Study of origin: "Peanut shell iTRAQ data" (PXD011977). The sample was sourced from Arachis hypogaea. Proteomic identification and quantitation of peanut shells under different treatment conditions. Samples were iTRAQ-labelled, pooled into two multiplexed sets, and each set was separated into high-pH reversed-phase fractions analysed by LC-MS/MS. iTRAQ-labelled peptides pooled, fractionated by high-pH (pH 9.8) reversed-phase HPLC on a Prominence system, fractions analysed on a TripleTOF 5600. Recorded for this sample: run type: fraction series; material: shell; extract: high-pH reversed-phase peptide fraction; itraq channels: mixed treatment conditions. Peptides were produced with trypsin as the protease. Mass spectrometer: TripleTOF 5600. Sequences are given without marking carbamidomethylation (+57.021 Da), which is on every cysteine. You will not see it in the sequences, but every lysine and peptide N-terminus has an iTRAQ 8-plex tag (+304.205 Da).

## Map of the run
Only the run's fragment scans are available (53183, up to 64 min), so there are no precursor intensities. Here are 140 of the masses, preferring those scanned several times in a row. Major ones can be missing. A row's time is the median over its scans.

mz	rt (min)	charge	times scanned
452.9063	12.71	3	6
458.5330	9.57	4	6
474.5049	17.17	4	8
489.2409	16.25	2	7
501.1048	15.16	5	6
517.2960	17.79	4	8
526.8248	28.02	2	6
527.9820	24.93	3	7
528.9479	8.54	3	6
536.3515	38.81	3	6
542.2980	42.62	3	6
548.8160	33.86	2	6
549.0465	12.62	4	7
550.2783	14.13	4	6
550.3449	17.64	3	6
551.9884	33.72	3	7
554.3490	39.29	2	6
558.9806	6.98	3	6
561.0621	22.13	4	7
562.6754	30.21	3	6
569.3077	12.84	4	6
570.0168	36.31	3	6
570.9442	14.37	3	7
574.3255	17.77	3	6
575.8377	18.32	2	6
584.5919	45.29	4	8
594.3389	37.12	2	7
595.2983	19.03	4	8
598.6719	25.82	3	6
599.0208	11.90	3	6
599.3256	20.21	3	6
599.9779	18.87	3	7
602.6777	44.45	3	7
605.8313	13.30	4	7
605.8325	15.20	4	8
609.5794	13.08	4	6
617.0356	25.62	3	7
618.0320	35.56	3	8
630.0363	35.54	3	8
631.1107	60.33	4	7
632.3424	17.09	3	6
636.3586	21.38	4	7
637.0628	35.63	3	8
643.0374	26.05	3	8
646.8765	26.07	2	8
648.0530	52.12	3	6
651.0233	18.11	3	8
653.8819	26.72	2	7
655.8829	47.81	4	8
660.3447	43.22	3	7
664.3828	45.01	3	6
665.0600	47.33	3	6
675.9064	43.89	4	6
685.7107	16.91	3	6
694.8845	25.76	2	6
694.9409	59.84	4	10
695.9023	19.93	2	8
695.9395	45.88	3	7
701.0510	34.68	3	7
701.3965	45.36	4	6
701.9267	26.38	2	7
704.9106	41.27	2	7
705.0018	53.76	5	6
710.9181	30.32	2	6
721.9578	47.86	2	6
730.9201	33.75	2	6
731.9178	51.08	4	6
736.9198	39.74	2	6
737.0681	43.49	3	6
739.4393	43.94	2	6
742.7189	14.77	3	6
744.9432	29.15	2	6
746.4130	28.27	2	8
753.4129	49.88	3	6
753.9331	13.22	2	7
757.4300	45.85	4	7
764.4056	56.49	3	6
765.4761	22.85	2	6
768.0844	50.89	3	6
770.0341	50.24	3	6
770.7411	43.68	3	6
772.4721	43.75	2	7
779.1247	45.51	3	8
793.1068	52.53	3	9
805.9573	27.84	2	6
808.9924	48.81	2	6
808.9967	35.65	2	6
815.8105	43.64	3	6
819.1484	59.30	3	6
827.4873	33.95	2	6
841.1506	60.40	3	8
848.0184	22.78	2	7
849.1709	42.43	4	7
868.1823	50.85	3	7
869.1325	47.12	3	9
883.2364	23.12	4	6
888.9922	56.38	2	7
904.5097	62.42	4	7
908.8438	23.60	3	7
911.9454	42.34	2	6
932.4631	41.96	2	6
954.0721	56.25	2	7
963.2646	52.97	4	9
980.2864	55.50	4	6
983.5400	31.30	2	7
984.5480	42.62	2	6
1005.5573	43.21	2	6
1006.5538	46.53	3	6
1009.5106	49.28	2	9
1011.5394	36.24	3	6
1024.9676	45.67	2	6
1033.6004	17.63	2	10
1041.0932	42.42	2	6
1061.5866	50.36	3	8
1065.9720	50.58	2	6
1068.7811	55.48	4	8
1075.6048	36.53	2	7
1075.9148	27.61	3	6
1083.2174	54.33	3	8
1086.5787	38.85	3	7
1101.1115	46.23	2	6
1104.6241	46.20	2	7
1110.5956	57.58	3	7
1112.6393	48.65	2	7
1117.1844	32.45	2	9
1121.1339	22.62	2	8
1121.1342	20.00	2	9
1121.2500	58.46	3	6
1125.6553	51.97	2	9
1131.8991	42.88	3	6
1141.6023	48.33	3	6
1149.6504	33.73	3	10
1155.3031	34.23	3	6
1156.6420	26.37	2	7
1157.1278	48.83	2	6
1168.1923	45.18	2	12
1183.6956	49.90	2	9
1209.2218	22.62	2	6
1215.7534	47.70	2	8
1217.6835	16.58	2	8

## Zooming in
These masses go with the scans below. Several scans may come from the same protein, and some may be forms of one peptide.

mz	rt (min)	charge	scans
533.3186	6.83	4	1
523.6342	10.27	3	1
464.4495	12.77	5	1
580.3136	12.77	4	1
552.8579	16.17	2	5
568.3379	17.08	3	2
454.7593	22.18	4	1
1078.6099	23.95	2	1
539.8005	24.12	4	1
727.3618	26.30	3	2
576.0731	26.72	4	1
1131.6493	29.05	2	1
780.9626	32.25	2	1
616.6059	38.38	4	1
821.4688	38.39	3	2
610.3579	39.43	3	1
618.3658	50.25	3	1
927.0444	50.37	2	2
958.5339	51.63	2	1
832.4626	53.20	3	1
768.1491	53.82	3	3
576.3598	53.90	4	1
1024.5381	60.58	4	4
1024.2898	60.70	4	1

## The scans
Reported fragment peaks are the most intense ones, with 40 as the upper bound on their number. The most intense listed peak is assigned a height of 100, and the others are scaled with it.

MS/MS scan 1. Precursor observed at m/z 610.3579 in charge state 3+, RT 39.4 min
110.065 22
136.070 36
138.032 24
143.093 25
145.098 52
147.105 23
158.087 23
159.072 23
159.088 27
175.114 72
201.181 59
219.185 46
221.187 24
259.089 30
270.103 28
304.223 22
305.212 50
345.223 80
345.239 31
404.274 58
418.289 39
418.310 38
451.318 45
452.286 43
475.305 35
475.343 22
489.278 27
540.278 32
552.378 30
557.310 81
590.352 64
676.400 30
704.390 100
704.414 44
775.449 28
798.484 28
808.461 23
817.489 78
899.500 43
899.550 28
Peak labels: {"b_4": 704.390, "y_5": 557.310, "y_3": 345.223, "b_3": 590.352, "tag ion": 305.212, "y_9": 899.500, "b_1": 418.289, "y_5-NH3": 540.278, "a_4": 676.400}
Interpretation: LGDNLLTGAIPDGIR
Assignment confidence: good

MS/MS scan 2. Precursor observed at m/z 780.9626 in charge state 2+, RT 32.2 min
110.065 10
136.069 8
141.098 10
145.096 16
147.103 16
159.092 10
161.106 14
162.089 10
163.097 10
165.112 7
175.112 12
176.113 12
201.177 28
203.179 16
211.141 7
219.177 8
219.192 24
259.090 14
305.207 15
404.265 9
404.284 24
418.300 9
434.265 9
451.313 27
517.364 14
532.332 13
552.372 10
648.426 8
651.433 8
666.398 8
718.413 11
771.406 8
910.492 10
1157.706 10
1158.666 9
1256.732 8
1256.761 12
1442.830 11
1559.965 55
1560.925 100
Peak labels: {"precursor": 1560.925, "y_1": 451.313, "b_1": 404.284, "b_2": 517.364, "y_2": 552.372, "b_5": 910.492, "y_3": 651.433}
Interpretation: VLMFDVTK
Assignment confidence: good

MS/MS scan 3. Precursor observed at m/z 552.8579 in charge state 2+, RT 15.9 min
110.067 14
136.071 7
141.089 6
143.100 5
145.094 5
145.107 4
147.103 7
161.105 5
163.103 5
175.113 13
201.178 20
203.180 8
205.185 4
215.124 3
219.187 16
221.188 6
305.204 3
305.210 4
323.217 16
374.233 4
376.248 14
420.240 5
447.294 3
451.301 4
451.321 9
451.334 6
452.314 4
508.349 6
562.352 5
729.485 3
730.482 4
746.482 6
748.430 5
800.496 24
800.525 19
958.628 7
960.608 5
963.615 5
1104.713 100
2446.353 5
Peak labels: {"b_1": 376.248, "b_5": 746.482, "b_3": 562.352, "tag ion": 305.210}
Interpretation: AVSLAIAR
Assignment confidence: fair
Alternative assignments: AVSLALAR (speculative)

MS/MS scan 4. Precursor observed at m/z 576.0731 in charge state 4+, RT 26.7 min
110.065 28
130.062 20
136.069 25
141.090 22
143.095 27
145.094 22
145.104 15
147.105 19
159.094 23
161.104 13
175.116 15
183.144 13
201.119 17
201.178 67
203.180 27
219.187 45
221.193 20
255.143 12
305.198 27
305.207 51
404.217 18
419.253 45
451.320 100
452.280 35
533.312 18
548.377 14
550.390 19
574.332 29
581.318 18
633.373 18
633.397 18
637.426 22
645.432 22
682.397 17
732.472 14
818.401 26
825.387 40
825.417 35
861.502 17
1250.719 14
Peak labels: {"b_4": 825.387, "b_1": 452.280, "y_6": 574.332, "y_8": 818.401, "y_4": 404.217, "b_2": 581.318, "y_10 2+": 682.397, "y_1": 175.116, "y_9": 1250.719}
Interpretation: FEEDILKEDAVTAGR
Assignment confidence: firm

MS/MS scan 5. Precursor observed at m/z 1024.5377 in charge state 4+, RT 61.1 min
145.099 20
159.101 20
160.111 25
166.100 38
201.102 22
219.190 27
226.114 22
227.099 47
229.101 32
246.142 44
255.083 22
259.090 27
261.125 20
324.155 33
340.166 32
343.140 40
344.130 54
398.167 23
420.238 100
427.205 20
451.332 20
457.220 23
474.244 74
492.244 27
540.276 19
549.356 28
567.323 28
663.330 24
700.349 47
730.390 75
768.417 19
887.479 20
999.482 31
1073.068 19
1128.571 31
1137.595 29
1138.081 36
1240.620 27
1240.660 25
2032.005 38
Peak labels: {"b_1": 420.238, "b_3": 730.390, "y_4": 474.244, "y_6": 700.349, "y_2": 246.142, "b_14": 2032.005, "internal PEP": 324.155, "internal PQN": 340.166, "b_6": 999.482, "b_16-H2O 2+": 1128.571, "b_2": 567.323, "b_8": 1240.620, "internal PLWHE": 663.330, "internal PGDQ": 398.167, "y_4-NH3": 457.220}
Interpretation: N[Deamidated]FYPGDQLPLWHEELEPQNSLLDILGAPEPMNI
Assignment confidence: tentative

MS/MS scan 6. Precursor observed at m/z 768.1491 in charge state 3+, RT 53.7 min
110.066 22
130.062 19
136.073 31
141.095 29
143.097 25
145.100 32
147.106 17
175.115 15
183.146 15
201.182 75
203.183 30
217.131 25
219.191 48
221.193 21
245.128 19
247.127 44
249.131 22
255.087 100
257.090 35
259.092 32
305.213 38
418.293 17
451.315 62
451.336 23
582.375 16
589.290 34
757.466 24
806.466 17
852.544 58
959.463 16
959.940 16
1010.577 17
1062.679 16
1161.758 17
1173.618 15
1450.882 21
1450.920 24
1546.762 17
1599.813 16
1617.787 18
Peak labels: {"b_2": 852.544, "y_7": 757.466, "y_14": 1450.882, "b_5": 1161.758, "y_10-H2O": 1010.577, "b_4": 1062.679}
Interpretation: KDPIVLGVDVLEGIAR
Assignment confidence: good

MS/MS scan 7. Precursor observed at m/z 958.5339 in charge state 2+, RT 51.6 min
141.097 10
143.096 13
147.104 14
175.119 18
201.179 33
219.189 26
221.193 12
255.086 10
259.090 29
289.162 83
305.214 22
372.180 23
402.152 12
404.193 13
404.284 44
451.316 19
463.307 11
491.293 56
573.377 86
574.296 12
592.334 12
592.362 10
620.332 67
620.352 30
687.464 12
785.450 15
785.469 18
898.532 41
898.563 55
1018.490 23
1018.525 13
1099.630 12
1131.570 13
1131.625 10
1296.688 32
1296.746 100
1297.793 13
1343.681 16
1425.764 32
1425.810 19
Peak labels: {"y_5": 573.377, "b_2": 620.332, "b_1": 491.293, "y_8": 898.532, "y_12": 1425.764, "y_11": 1296.688, "b_5": 1018.490, "tag ion": 305.214, "y_1": 175.119, "b_8": 1343.681, "y_7": 785.450, "b_6": 1131.570, "a_2": 592.334}
Interpretation: WEPWDLPDLSVVR
Assignment confidence: firm

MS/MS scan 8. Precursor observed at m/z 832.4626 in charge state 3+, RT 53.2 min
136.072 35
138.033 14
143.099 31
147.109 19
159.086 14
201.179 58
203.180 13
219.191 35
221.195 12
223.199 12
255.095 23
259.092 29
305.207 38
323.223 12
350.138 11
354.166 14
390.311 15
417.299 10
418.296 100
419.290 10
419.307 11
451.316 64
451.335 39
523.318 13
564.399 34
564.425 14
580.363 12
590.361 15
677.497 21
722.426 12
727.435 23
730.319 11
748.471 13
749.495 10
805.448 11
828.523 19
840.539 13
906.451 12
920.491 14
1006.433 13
Peak labels: {"b_1": 418.296, "y_1": 451.316, "y_2": 564.399, "y_4": 840.539}
Interpretation: IPWSFETEETMYLLK
Assignment confidence: fair

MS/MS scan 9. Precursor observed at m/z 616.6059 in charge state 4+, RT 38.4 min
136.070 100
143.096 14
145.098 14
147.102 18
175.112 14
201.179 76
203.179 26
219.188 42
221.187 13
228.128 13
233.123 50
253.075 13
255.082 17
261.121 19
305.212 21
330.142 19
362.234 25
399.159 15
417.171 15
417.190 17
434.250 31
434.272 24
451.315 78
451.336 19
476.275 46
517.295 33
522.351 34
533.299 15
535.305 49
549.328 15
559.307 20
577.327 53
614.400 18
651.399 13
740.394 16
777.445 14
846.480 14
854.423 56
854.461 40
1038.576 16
Peak labels: {"y_1": 451.315, "b_5": 854.423, "b_3": 577.327, "b_2": 476.275, "y_2": 522.351, "b_1": 362.234, "tag ion": 305.212, "b_3-H2O": 559.307, "b_4": 740.394, "a_3": 549.328, "y_3": 651.399}
Interpretation: GNTYNIAPYSSILLEAK with an M+1 precursor
Assignment confidence: firm

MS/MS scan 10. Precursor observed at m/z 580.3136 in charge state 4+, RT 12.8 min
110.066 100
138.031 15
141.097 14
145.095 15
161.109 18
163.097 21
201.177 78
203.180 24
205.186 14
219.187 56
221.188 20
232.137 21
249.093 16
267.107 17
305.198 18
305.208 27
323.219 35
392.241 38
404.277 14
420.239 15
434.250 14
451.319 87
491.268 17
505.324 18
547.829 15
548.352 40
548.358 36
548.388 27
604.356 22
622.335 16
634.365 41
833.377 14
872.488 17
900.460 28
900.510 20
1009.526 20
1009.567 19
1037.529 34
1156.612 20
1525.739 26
Peak labels: {"y_1": 451.319, "b_3": 634.365, "b_1": 392.241, "y_2": 548.358, "b_6": 1037.529, "b_5": 900.460, "tag ion": 305.208, "a_6": 1009.526, "b_2": 505.324}
Interpretation: SIEHEHFEETLNPK
Assignment confidence: good

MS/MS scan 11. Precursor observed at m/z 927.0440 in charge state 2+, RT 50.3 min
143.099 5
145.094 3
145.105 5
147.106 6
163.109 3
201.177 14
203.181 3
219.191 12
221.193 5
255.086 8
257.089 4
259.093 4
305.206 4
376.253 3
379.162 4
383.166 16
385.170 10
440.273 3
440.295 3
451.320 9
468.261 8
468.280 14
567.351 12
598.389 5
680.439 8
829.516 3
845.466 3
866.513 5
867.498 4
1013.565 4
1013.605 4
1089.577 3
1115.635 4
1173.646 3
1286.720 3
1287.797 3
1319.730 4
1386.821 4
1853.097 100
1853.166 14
Peak labels: {"b_1": 468.280, "b_2": 567.351, "y_1": 451.320, "b_3": 680.439, "y_2": 598.389, "b_6": 1013.565, "y_7": 1173.646, "y_8": 1286.720, "a_1": 440.273}
Interpretation: YVLGEFLEFK
Assignment confidence: firm

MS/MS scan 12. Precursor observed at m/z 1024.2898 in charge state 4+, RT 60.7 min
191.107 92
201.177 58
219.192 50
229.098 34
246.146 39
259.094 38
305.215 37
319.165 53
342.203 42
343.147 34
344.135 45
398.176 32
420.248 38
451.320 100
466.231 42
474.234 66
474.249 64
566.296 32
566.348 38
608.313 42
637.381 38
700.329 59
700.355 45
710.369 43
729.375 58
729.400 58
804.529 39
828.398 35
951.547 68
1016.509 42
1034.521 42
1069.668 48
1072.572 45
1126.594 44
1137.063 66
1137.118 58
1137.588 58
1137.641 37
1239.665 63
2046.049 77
Peak labels: {"y_19-H2O": 2046.049, "y_4": 474.234, "b_16 2+": 1137.063, "y_6": 700.329, "b_3": 729.375, "internal LLD": 342.203, "y_2": 246.146, "tag ion": 305.215, "y_8": 828.398}
Interpretation: NFYPGDQLPLWHEELEPQNSLLDILGAPEPMNI
Assignment confidence: tentative

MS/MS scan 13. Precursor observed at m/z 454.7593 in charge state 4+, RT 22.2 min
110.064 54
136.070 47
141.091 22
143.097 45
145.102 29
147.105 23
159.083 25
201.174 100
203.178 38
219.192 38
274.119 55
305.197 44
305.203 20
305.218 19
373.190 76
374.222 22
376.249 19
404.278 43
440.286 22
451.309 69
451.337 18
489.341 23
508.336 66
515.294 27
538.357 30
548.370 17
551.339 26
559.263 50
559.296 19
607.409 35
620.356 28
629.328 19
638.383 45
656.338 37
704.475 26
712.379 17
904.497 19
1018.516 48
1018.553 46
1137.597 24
Peak labels: {"y_1": 451.309, "b_6": 1018.516, "b_3": 638.383, "b_1": 404.278, "y_2": 538.357, "b_3-H2O": 620.356, "b_2": 551.339, "b_5": 904.497}
Interpretation: VFSHENFLSK
Assignment confidence: fair

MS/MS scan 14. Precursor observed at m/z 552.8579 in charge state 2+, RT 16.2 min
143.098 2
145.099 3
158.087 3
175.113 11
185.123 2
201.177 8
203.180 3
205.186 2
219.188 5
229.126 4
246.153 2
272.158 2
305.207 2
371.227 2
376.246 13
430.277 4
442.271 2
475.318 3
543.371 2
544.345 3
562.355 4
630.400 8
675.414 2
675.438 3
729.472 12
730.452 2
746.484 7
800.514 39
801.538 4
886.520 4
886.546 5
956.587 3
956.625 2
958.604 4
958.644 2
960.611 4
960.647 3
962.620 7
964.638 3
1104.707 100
Peak labels: {"precursor": 1104.707, "b_1": 376.246, "y_7": 729.472, "y_6": 630.400, "b_5": 746.484, "b_3": 562.355, "y_2-NH3": 229.126, "y_4": 430.277, "b_2": 475.318, "precursor-NH3 2+": 544.345, "b_4": 675.438, "y_2": 246.153, "y_5": 543.371}
Interpretation: AVSLAIAR
Assignment confidence: good
Alternative assignments: AVSLALAR (speculative)

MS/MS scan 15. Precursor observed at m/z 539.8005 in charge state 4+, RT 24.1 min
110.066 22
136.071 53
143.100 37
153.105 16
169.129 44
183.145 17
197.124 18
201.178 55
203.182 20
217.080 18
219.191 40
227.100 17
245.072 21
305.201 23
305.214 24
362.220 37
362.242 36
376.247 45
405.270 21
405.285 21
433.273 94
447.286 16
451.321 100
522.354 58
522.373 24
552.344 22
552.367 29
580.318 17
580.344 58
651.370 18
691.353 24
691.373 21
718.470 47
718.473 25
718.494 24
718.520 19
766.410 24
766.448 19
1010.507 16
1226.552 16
Peak labels: {"y_1": 451.321, "b_2": 433.273, "y_2": 522.354, "b_3": 580.344, "y_4": 718.473, "b_5": 766.410, "tag ion": 305.214, "a_3": 552.344, "a_2": 405.270, "b_4": 651.370, "b_9": 1226.552}
Interpretation: GAFADEDSELVPVAK
Assignment confidence: firm

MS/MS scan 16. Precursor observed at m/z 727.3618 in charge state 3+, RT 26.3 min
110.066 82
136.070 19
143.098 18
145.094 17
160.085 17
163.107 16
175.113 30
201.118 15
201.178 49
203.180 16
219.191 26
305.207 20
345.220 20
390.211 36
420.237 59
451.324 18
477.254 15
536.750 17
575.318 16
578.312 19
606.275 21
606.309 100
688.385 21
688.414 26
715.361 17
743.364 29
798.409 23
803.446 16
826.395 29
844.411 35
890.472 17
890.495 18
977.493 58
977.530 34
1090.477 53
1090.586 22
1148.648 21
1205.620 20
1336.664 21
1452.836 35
Peak labels: {"b_3": 606.309, "b_1": 420.237, "y_9": 977.493, "b_7": 1090.477, "b_5": 844.411, "b_4": 743.364, "b_5-H2O": 826.395, "y_10": 1090.586, "y_6": 688.385, "y_12": 1336.664, "y_3": 345.220, "y_11": 1205.620, "a_3": 578.312, "y_8": 890.472, "y_5": 575.318, "b_2": 477.254}
Interpretation: DGEHTMDISSDLTELGR
Assignment confidence: firm

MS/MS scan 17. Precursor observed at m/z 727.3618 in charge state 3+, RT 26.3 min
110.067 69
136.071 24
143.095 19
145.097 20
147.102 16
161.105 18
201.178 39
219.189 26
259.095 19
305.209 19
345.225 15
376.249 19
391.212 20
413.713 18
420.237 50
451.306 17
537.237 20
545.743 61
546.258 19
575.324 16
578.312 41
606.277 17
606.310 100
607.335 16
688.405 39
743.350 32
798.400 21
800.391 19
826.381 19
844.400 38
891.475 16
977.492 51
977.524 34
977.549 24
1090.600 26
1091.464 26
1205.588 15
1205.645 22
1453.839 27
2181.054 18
Same precursor as scan 16 and at about the same time. The peaks in common include scan 16's b_1, b_3, b_4, b_5, y_3, y_5 and y_9.
Peak labels: {"b_3": 606.310, "b_7 2+": 545.743, "y_9": 977.492, "b_1": 420.237, "a_3": 578.312, "y_6": 688.405, "b_5": 844.400, "b_4": 743.350, "y_5": 575.324, "y_3": 345.225, "y_11": 1205.588}
Interpretation: DGEHTMDISSDLTELGR
Assignment confidence: firm

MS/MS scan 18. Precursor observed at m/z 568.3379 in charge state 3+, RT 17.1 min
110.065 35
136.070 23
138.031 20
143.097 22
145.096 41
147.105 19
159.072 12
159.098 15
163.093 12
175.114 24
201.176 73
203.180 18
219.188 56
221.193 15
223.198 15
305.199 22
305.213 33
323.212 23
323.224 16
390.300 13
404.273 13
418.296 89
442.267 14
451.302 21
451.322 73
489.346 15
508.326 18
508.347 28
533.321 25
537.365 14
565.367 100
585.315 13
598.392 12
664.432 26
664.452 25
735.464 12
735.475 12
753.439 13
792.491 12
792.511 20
Peak labels: {"b_2": 565.367, "b_1": 418.296, "y_1": 451.322, "tag ion": 305.213, "y_2": 508.347, "b_3": 664.432, "y_3 2+": 305.199, "a_2": 537.365, "y_5": 753.439, "a_1": 390.300, "b_5": 792.491, "b_4": 735.475}
Interpretation: IFVAGASGSTGK
Assignment confidence: firm

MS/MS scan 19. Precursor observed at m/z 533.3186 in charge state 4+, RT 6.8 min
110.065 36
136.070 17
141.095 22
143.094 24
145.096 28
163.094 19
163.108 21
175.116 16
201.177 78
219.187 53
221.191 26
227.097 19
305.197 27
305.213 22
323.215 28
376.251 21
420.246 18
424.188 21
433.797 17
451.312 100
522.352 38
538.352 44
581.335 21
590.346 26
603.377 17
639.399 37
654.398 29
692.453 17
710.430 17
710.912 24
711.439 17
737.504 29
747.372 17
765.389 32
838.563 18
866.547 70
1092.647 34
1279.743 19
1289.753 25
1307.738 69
Peak labels: {"y_1": 451.312, "b_2": 866.547, "b_6": 1307.738, "y_2": 538.352, "y_3": 639.399, "b_4": 1092.647, "b_1": 737.504, "b_5 2+": 590.346, "b_6-H2O": 1289.753, "b_7 2+": 710.912, "tag ion": 305.213, "b_5-H2O 2+": 581.335, "a_6": 1279.743, "a_2": 838.563, "y_4": 710.430}
Interpretation: KEPESQLATSK
Assignment confidence: firm

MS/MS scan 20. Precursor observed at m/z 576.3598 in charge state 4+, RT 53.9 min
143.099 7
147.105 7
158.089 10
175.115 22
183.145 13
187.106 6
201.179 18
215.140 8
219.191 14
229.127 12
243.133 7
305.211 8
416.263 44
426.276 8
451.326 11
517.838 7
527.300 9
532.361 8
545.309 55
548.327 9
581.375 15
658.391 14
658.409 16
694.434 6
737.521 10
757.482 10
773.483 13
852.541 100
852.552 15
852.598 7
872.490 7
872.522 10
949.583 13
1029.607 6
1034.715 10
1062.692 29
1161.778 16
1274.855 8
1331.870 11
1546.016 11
Peak labels: {"b_2": 852.541, "y_5": 545.309, "y_4": 416.263, "b_4": 1062.692, "b_5 2+": 581.375, "y_6": 658.391, "b_9 2+": 773.483, "b_3": 949.583, "y_2-NH3": 229.127, "b_7": 1331.870, "b_1": 737.521, "y_5-H2O": 527.300, "internal LE-CO": 215.140, "b_6": 1274.855, "y_8": 872.490, "internal LE": 243.133}
Interpretation: KDPIVLGVDVLEGIAR
Assignment confidence: firm

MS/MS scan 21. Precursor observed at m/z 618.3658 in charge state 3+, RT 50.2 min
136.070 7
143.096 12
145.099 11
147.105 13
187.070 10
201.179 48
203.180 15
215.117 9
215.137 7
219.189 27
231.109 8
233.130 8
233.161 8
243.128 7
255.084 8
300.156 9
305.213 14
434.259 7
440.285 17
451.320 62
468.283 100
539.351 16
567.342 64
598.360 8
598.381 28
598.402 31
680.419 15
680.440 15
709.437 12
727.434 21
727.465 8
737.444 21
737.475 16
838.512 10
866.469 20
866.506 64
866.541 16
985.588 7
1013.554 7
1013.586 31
The same neutral mass as scan 11, in a different charge state and at about the same time. Recurring here: scan 11's b_1, b_2, b_6, y_1 and y_2.
Peak labels: {"b_1": 468.283, "b_5": 866.506, "b_2": 567.342, "y_1": 451.320, "y_2": 598.381, "b_4": 737.444, "y_3": 727.434, "a_1": 440.285, "a_2": 539.351, "b_3": 680.419, "tag ion": 305.213, "internal GE": 187.070, "internal LGE": 300.156, "b_6": 1013.554}
Interpretation: YVLGEFLEFK
Assignment confidence: firm

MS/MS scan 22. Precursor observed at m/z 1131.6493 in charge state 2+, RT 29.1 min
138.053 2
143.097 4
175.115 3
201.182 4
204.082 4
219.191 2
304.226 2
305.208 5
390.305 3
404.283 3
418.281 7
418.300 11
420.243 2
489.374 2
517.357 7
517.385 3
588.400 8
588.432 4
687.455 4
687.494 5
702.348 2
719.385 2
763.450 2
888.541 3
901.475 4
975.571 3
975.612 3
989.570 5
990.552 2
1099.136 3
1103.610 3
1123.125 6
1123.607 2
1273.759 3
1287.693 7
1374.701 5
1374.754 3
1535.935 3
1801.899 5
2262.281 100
Peak labels: {"b_1": 418.300, "b_3": 588.400, "b_2": 517.357, "y_11": 1287.693, "precursor-NH3 2+": 1123.125, "y_12": 1374.701, "a_1": 390.305, "b_6": 888.541, "b_7": 975.571, "y_6": 763.450, "a_2": 489.374}
Interpretation: IVAVSNSPSNPETFQIVR
Assignment confidence: good

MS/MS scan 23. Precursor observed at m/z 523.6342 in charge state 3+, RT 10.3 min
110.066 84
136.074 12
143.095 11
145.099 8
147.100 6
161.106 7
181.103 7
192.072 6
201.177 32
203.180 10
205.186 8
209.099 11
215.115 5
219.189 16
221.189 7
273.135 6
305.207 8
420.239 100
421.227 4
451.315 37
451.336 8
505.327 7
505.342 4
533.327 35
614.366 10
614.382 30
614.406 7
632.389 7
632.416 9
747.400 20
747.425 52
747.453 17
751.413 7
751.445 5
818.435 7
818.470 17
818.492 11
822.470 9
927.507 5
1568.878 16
Peak labels: {"b_1": 420.239, "b_4": 747.425, "y_1": 451.315, "b_2": 533.327, "y_2": 614.382, "b_5": 818.470, "imm. Y": 136.074, "y_4": 822.470, "b_3": 632.389, "a_2": 505.327, "y_3": 751.445}
Interpretation: DIVDAHYK
Assignment confidence: firm

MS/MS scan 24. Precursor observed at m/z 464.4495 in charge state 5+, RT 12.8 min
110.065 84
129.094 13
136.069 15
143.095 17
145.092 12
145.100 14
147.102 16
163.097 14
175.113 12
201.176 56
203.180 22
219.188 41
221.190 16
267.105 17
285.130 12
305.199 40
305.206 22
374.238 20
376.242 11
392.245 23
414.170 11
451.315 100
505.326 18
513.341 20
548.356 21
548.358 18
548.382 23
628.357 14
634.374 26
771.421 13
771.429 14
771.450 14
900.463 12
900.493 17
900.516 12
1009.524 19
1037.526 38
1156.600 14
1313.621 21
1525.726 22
The same neutral mass as scan 10, in a different charge state and at about the same time. The peaks in common include that scan's b_1, b_2, b_3, b_5, b_6, y_1 and y_2.
Peak labels: {"y_1": 451.315, "b_6": 1037.526, "b_3": 634.374, "b_1": 392.245, "b_10-H2O": 1525.726, "b_8": 1313.621, "a_6": 1009.524, "b_2": 505.326, "y_2": 548.358, "b_4": 771.429, "b_5": 900.463}
Interpretation: SIEHEHFEETLNPK
Assignment confidence: firm

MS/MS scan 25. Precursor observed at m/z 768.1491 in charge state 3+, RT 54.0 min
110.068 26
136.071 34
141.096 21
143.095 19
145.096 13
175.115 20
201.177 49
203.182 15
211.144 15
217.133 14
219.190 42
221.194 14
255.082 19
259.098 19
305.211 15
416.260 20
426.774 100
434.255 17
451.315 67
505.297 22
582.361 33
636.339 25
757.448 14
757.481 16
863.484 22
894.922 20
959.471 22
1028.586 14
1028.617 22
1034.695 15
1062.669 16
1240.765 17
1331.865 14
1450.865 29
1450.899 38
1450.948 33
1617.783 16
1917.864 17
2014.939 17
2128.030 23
The same precursor as scan 6 and at about the same time. The peaks in common include that scan's b_4, y_7 and y_14.
Peak labels: {"b_2 2+": 426.774, "y_14": 1450.865, "y_4": 416.260, "b_4": 1062.669, "tag ion": 305.211, "y_10": 1028.586, "b_7": 1331.865, "y_7": 757.448}
Interpretation: KDPIVLGVDVLEGIAR
Assignment confidence: good

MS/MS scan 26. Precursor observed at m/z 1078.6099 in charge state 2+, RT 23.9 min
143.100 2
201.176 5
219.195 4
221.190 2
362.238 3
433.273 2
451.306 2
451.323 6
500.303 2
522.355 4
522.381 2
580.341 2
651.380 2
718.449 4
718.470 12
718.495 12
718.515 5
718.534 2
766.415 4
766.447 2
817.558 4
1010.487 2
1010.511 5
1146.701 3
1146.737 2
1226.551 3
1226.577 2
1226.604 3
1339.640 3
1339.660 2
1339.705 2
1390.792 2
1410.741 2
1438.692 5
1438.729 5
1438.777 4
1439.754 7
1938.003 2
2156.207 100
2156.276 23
Same neutral mass as scan 15, at another charge and at about the same time. Shared peaks include scan 15's b_2, b_3, b_4, b_5, b_9, y_1, y_2 and y_4.
Peak labels: {"y_4": 718.470, "y_1": 451.323, "b_11": 1438.692, "y_2": 522.355, "y_5": 817.558, "b_5": 766.415, "b_10": 1339.640, "b_9": 1226.551, "y_8": 1146.701, "b_1": 362.238, "b_2": 433.273, "b_4": 651.380, "b_3": 580.341, "y_10": 1390.792, "b_7": 1010.487}
Interpretation: GAFADEDSELVPVAK
Assignment confidence: firm

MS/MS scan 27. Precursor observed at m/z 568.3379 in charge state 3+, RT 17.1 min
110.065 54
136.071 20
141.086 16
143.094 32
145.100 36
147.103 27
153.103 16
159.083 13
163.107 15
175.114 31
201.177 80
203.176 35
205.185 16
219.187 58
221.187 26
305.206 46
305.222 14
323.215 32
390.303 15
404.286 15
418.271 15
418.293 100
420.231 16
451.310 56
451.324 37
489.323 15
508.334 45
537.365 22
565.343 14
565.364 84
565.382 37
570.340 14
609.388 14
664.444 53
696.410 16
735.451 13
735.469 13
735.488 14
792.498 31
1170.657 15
The same precursor as scan 18 and at about the same time. Shared peaks include that scan's b_1, b_2, b_3, b_4, b_5 and y_1.
Peak labels: {"b_1": 418.293, "b_2": 565.364, "b_3": 664.444, "y_2": 508.334, "y_1": 451.324, "b_5": 792.498, "a_2": 537.365, "y_4": 696.410, "a_1": 390.303, "y_3": 609.388, "b_4": 735.469}
Interpretation: IFVAGASGSTGK
Assignment confidence: firm

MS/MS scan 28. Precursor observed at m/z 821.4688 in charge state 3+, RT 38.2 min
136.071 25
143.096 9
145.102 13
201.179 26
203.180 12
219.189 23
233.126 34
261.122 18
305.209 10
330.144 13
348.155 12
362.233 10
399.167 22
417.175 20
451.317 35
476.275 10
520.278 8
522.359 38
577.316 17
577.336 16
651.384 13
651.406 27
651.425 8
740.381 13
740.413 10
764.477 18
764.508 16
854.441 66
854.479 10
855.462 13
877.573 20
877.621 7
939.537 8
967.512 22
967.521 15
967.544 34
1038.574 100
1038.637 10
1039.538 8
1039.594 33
Peak labels: {"b_5": 854.441, "y_2": 522.359, "y_1": 451.317, "y_3": 651.406, "b_6": 967.512, "y_5": 877.573, "y_4": 764.477, "b_3": 577.316, "internal PYS-H2O": 330.144, "b_4": 740.381, "internal PYS": 348.155, "b_1": 362.233, "b_2": 476.275}
Interpretation: GNTYNIAPYSSILLEAK
Assignment confidence: firm

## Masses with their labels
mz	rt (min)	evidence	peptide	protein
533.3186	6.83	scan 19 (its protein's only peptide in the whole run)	KEPESQLATSK	60S ribosomal protein L17 (A0A445A4B5) (rests on one peptide)
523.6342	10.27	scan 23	DIVDAHYK	Glutamine synthetase (A0A445D1F4)
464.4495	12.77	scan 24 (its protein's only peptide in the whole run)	SIEHEHFEETLNPK	glutathione transferase (A0A444ZV31) (rests on one peptide)
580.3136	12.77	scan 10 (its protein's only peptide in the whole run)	SIEHEHFEETLNPK	glutathione transferase (A0A444ZV31) (rests on one peptide)
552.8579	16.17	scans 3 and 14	AVSLAIAR	Proteasome subunit beta (A0A445B427)
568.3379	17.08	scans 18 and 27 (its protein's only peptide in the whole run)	IFVAGASGSTGK	NAD(P)-binding domain-containing protein (A0A444ZTA5) (rests on one peptide)
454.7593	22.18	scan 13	VFSHENFLSK (uncertain)	isoamylase (A0A445C9C7), if the peptide is right
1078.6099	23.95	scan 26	GAFADEDSELVPVAK	Eukaryotic translation initiation factor 5B (A0A445BDH9)
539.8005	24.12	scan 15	GAFADEDSELVPVAK	Eukaryotic translation initiation factor 5B (A0A445BDH9)
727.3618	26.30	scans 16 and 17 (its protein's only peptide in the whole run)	DGEHTMDISSDLTELGR	Pseudouridine-5'-phosphate glycosidase (A0A445B3Y6) (rests on one peptide)
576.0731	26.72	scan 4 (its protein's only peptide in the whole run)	FEEDILKEDAVTAGR	Serine/threonine protein phosphatase 2A regulatory subunit (A0A444X069) (rests on one peptide)
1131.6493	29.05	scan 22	IVAVSNSPSNPETFQIVR	Uncharacterized protein (A0A445CY69)
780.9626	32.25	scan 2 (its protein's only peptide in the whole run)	VLMFDVTK	Mediator of RNA polymerase II transcription subunit 23 (A0A444ZU94) (rests on one peptide)
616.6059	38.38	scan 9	GNTYNIAPYSSILLEAK with an M+1 precursor	isoamylase (A0A445C9C7)
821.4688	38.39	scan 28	GNTYNIAPYSSILLEAK	isoamylase (A0A445C9C7)
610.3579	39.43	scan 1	LGDNLLTGAIPDGIR	Uncharacterized protein (A0A445CY69)
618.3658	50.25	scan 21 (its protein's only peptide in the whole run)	YVLGEFLEFK	NERD domain-containing protein (A0A445D712) (rests on one peptide)
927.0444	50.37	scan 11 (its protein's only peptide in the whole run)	YVLGEFLEFK	NERD domain-containing protein (A0A445D712) (rests on one peptide)
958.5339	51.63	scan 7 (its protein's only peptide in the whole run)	WEPWDLPDLSVVR	NAC domain-containing protein (A0A444YAM6) (rests on one peptide)
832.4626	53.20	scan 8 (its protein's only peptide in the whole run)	IPWSFETEETMYLLK (uncertain)	(S)-ureidoglycine aminohydrolase cupin domain-containing protein (A0A445D4R0), if the peptide is right (rests on one peptide)
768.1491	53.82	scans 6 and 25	KDPIVLGVDVLEGIAR	Eukaryotic translation initiation factor 5B (A0A445BDH9)
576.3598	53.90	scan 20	KDPIVLGVDVLEGIAR	Eukaryotic translation initiation factor 5B (A0A445BDH9)
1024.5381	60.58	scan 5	N[Deamidated]FYPGDQLPLWHEELEPQNSLLDILGAPEPMNI (uncertain)	Proteasome subunit beta (A0A445B427), if the peptide is right
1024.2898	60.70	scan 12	NFYPGDQLPLWHEELEPQNSLLDILGAPEPMNI (uncertain)	Proteasome subunit beta (A0A445B427), if the peptide is right

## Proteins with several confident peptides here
- Scans 1 and 22: 2 peptides of Uncharacterized protein (Ahy_A05g021729, A0A445CY69). These scans cover residues 185-199 and 600-617 of its 971 residues.
- Scans 6, 15, 20, 25 and 26: 2 peptides of Eukaryotic translation initiation factor 5B (Ahy_A09g041678, A0A445BDH9). These scans cover residues 725-739 and 1288-1303 of its 1404 residues.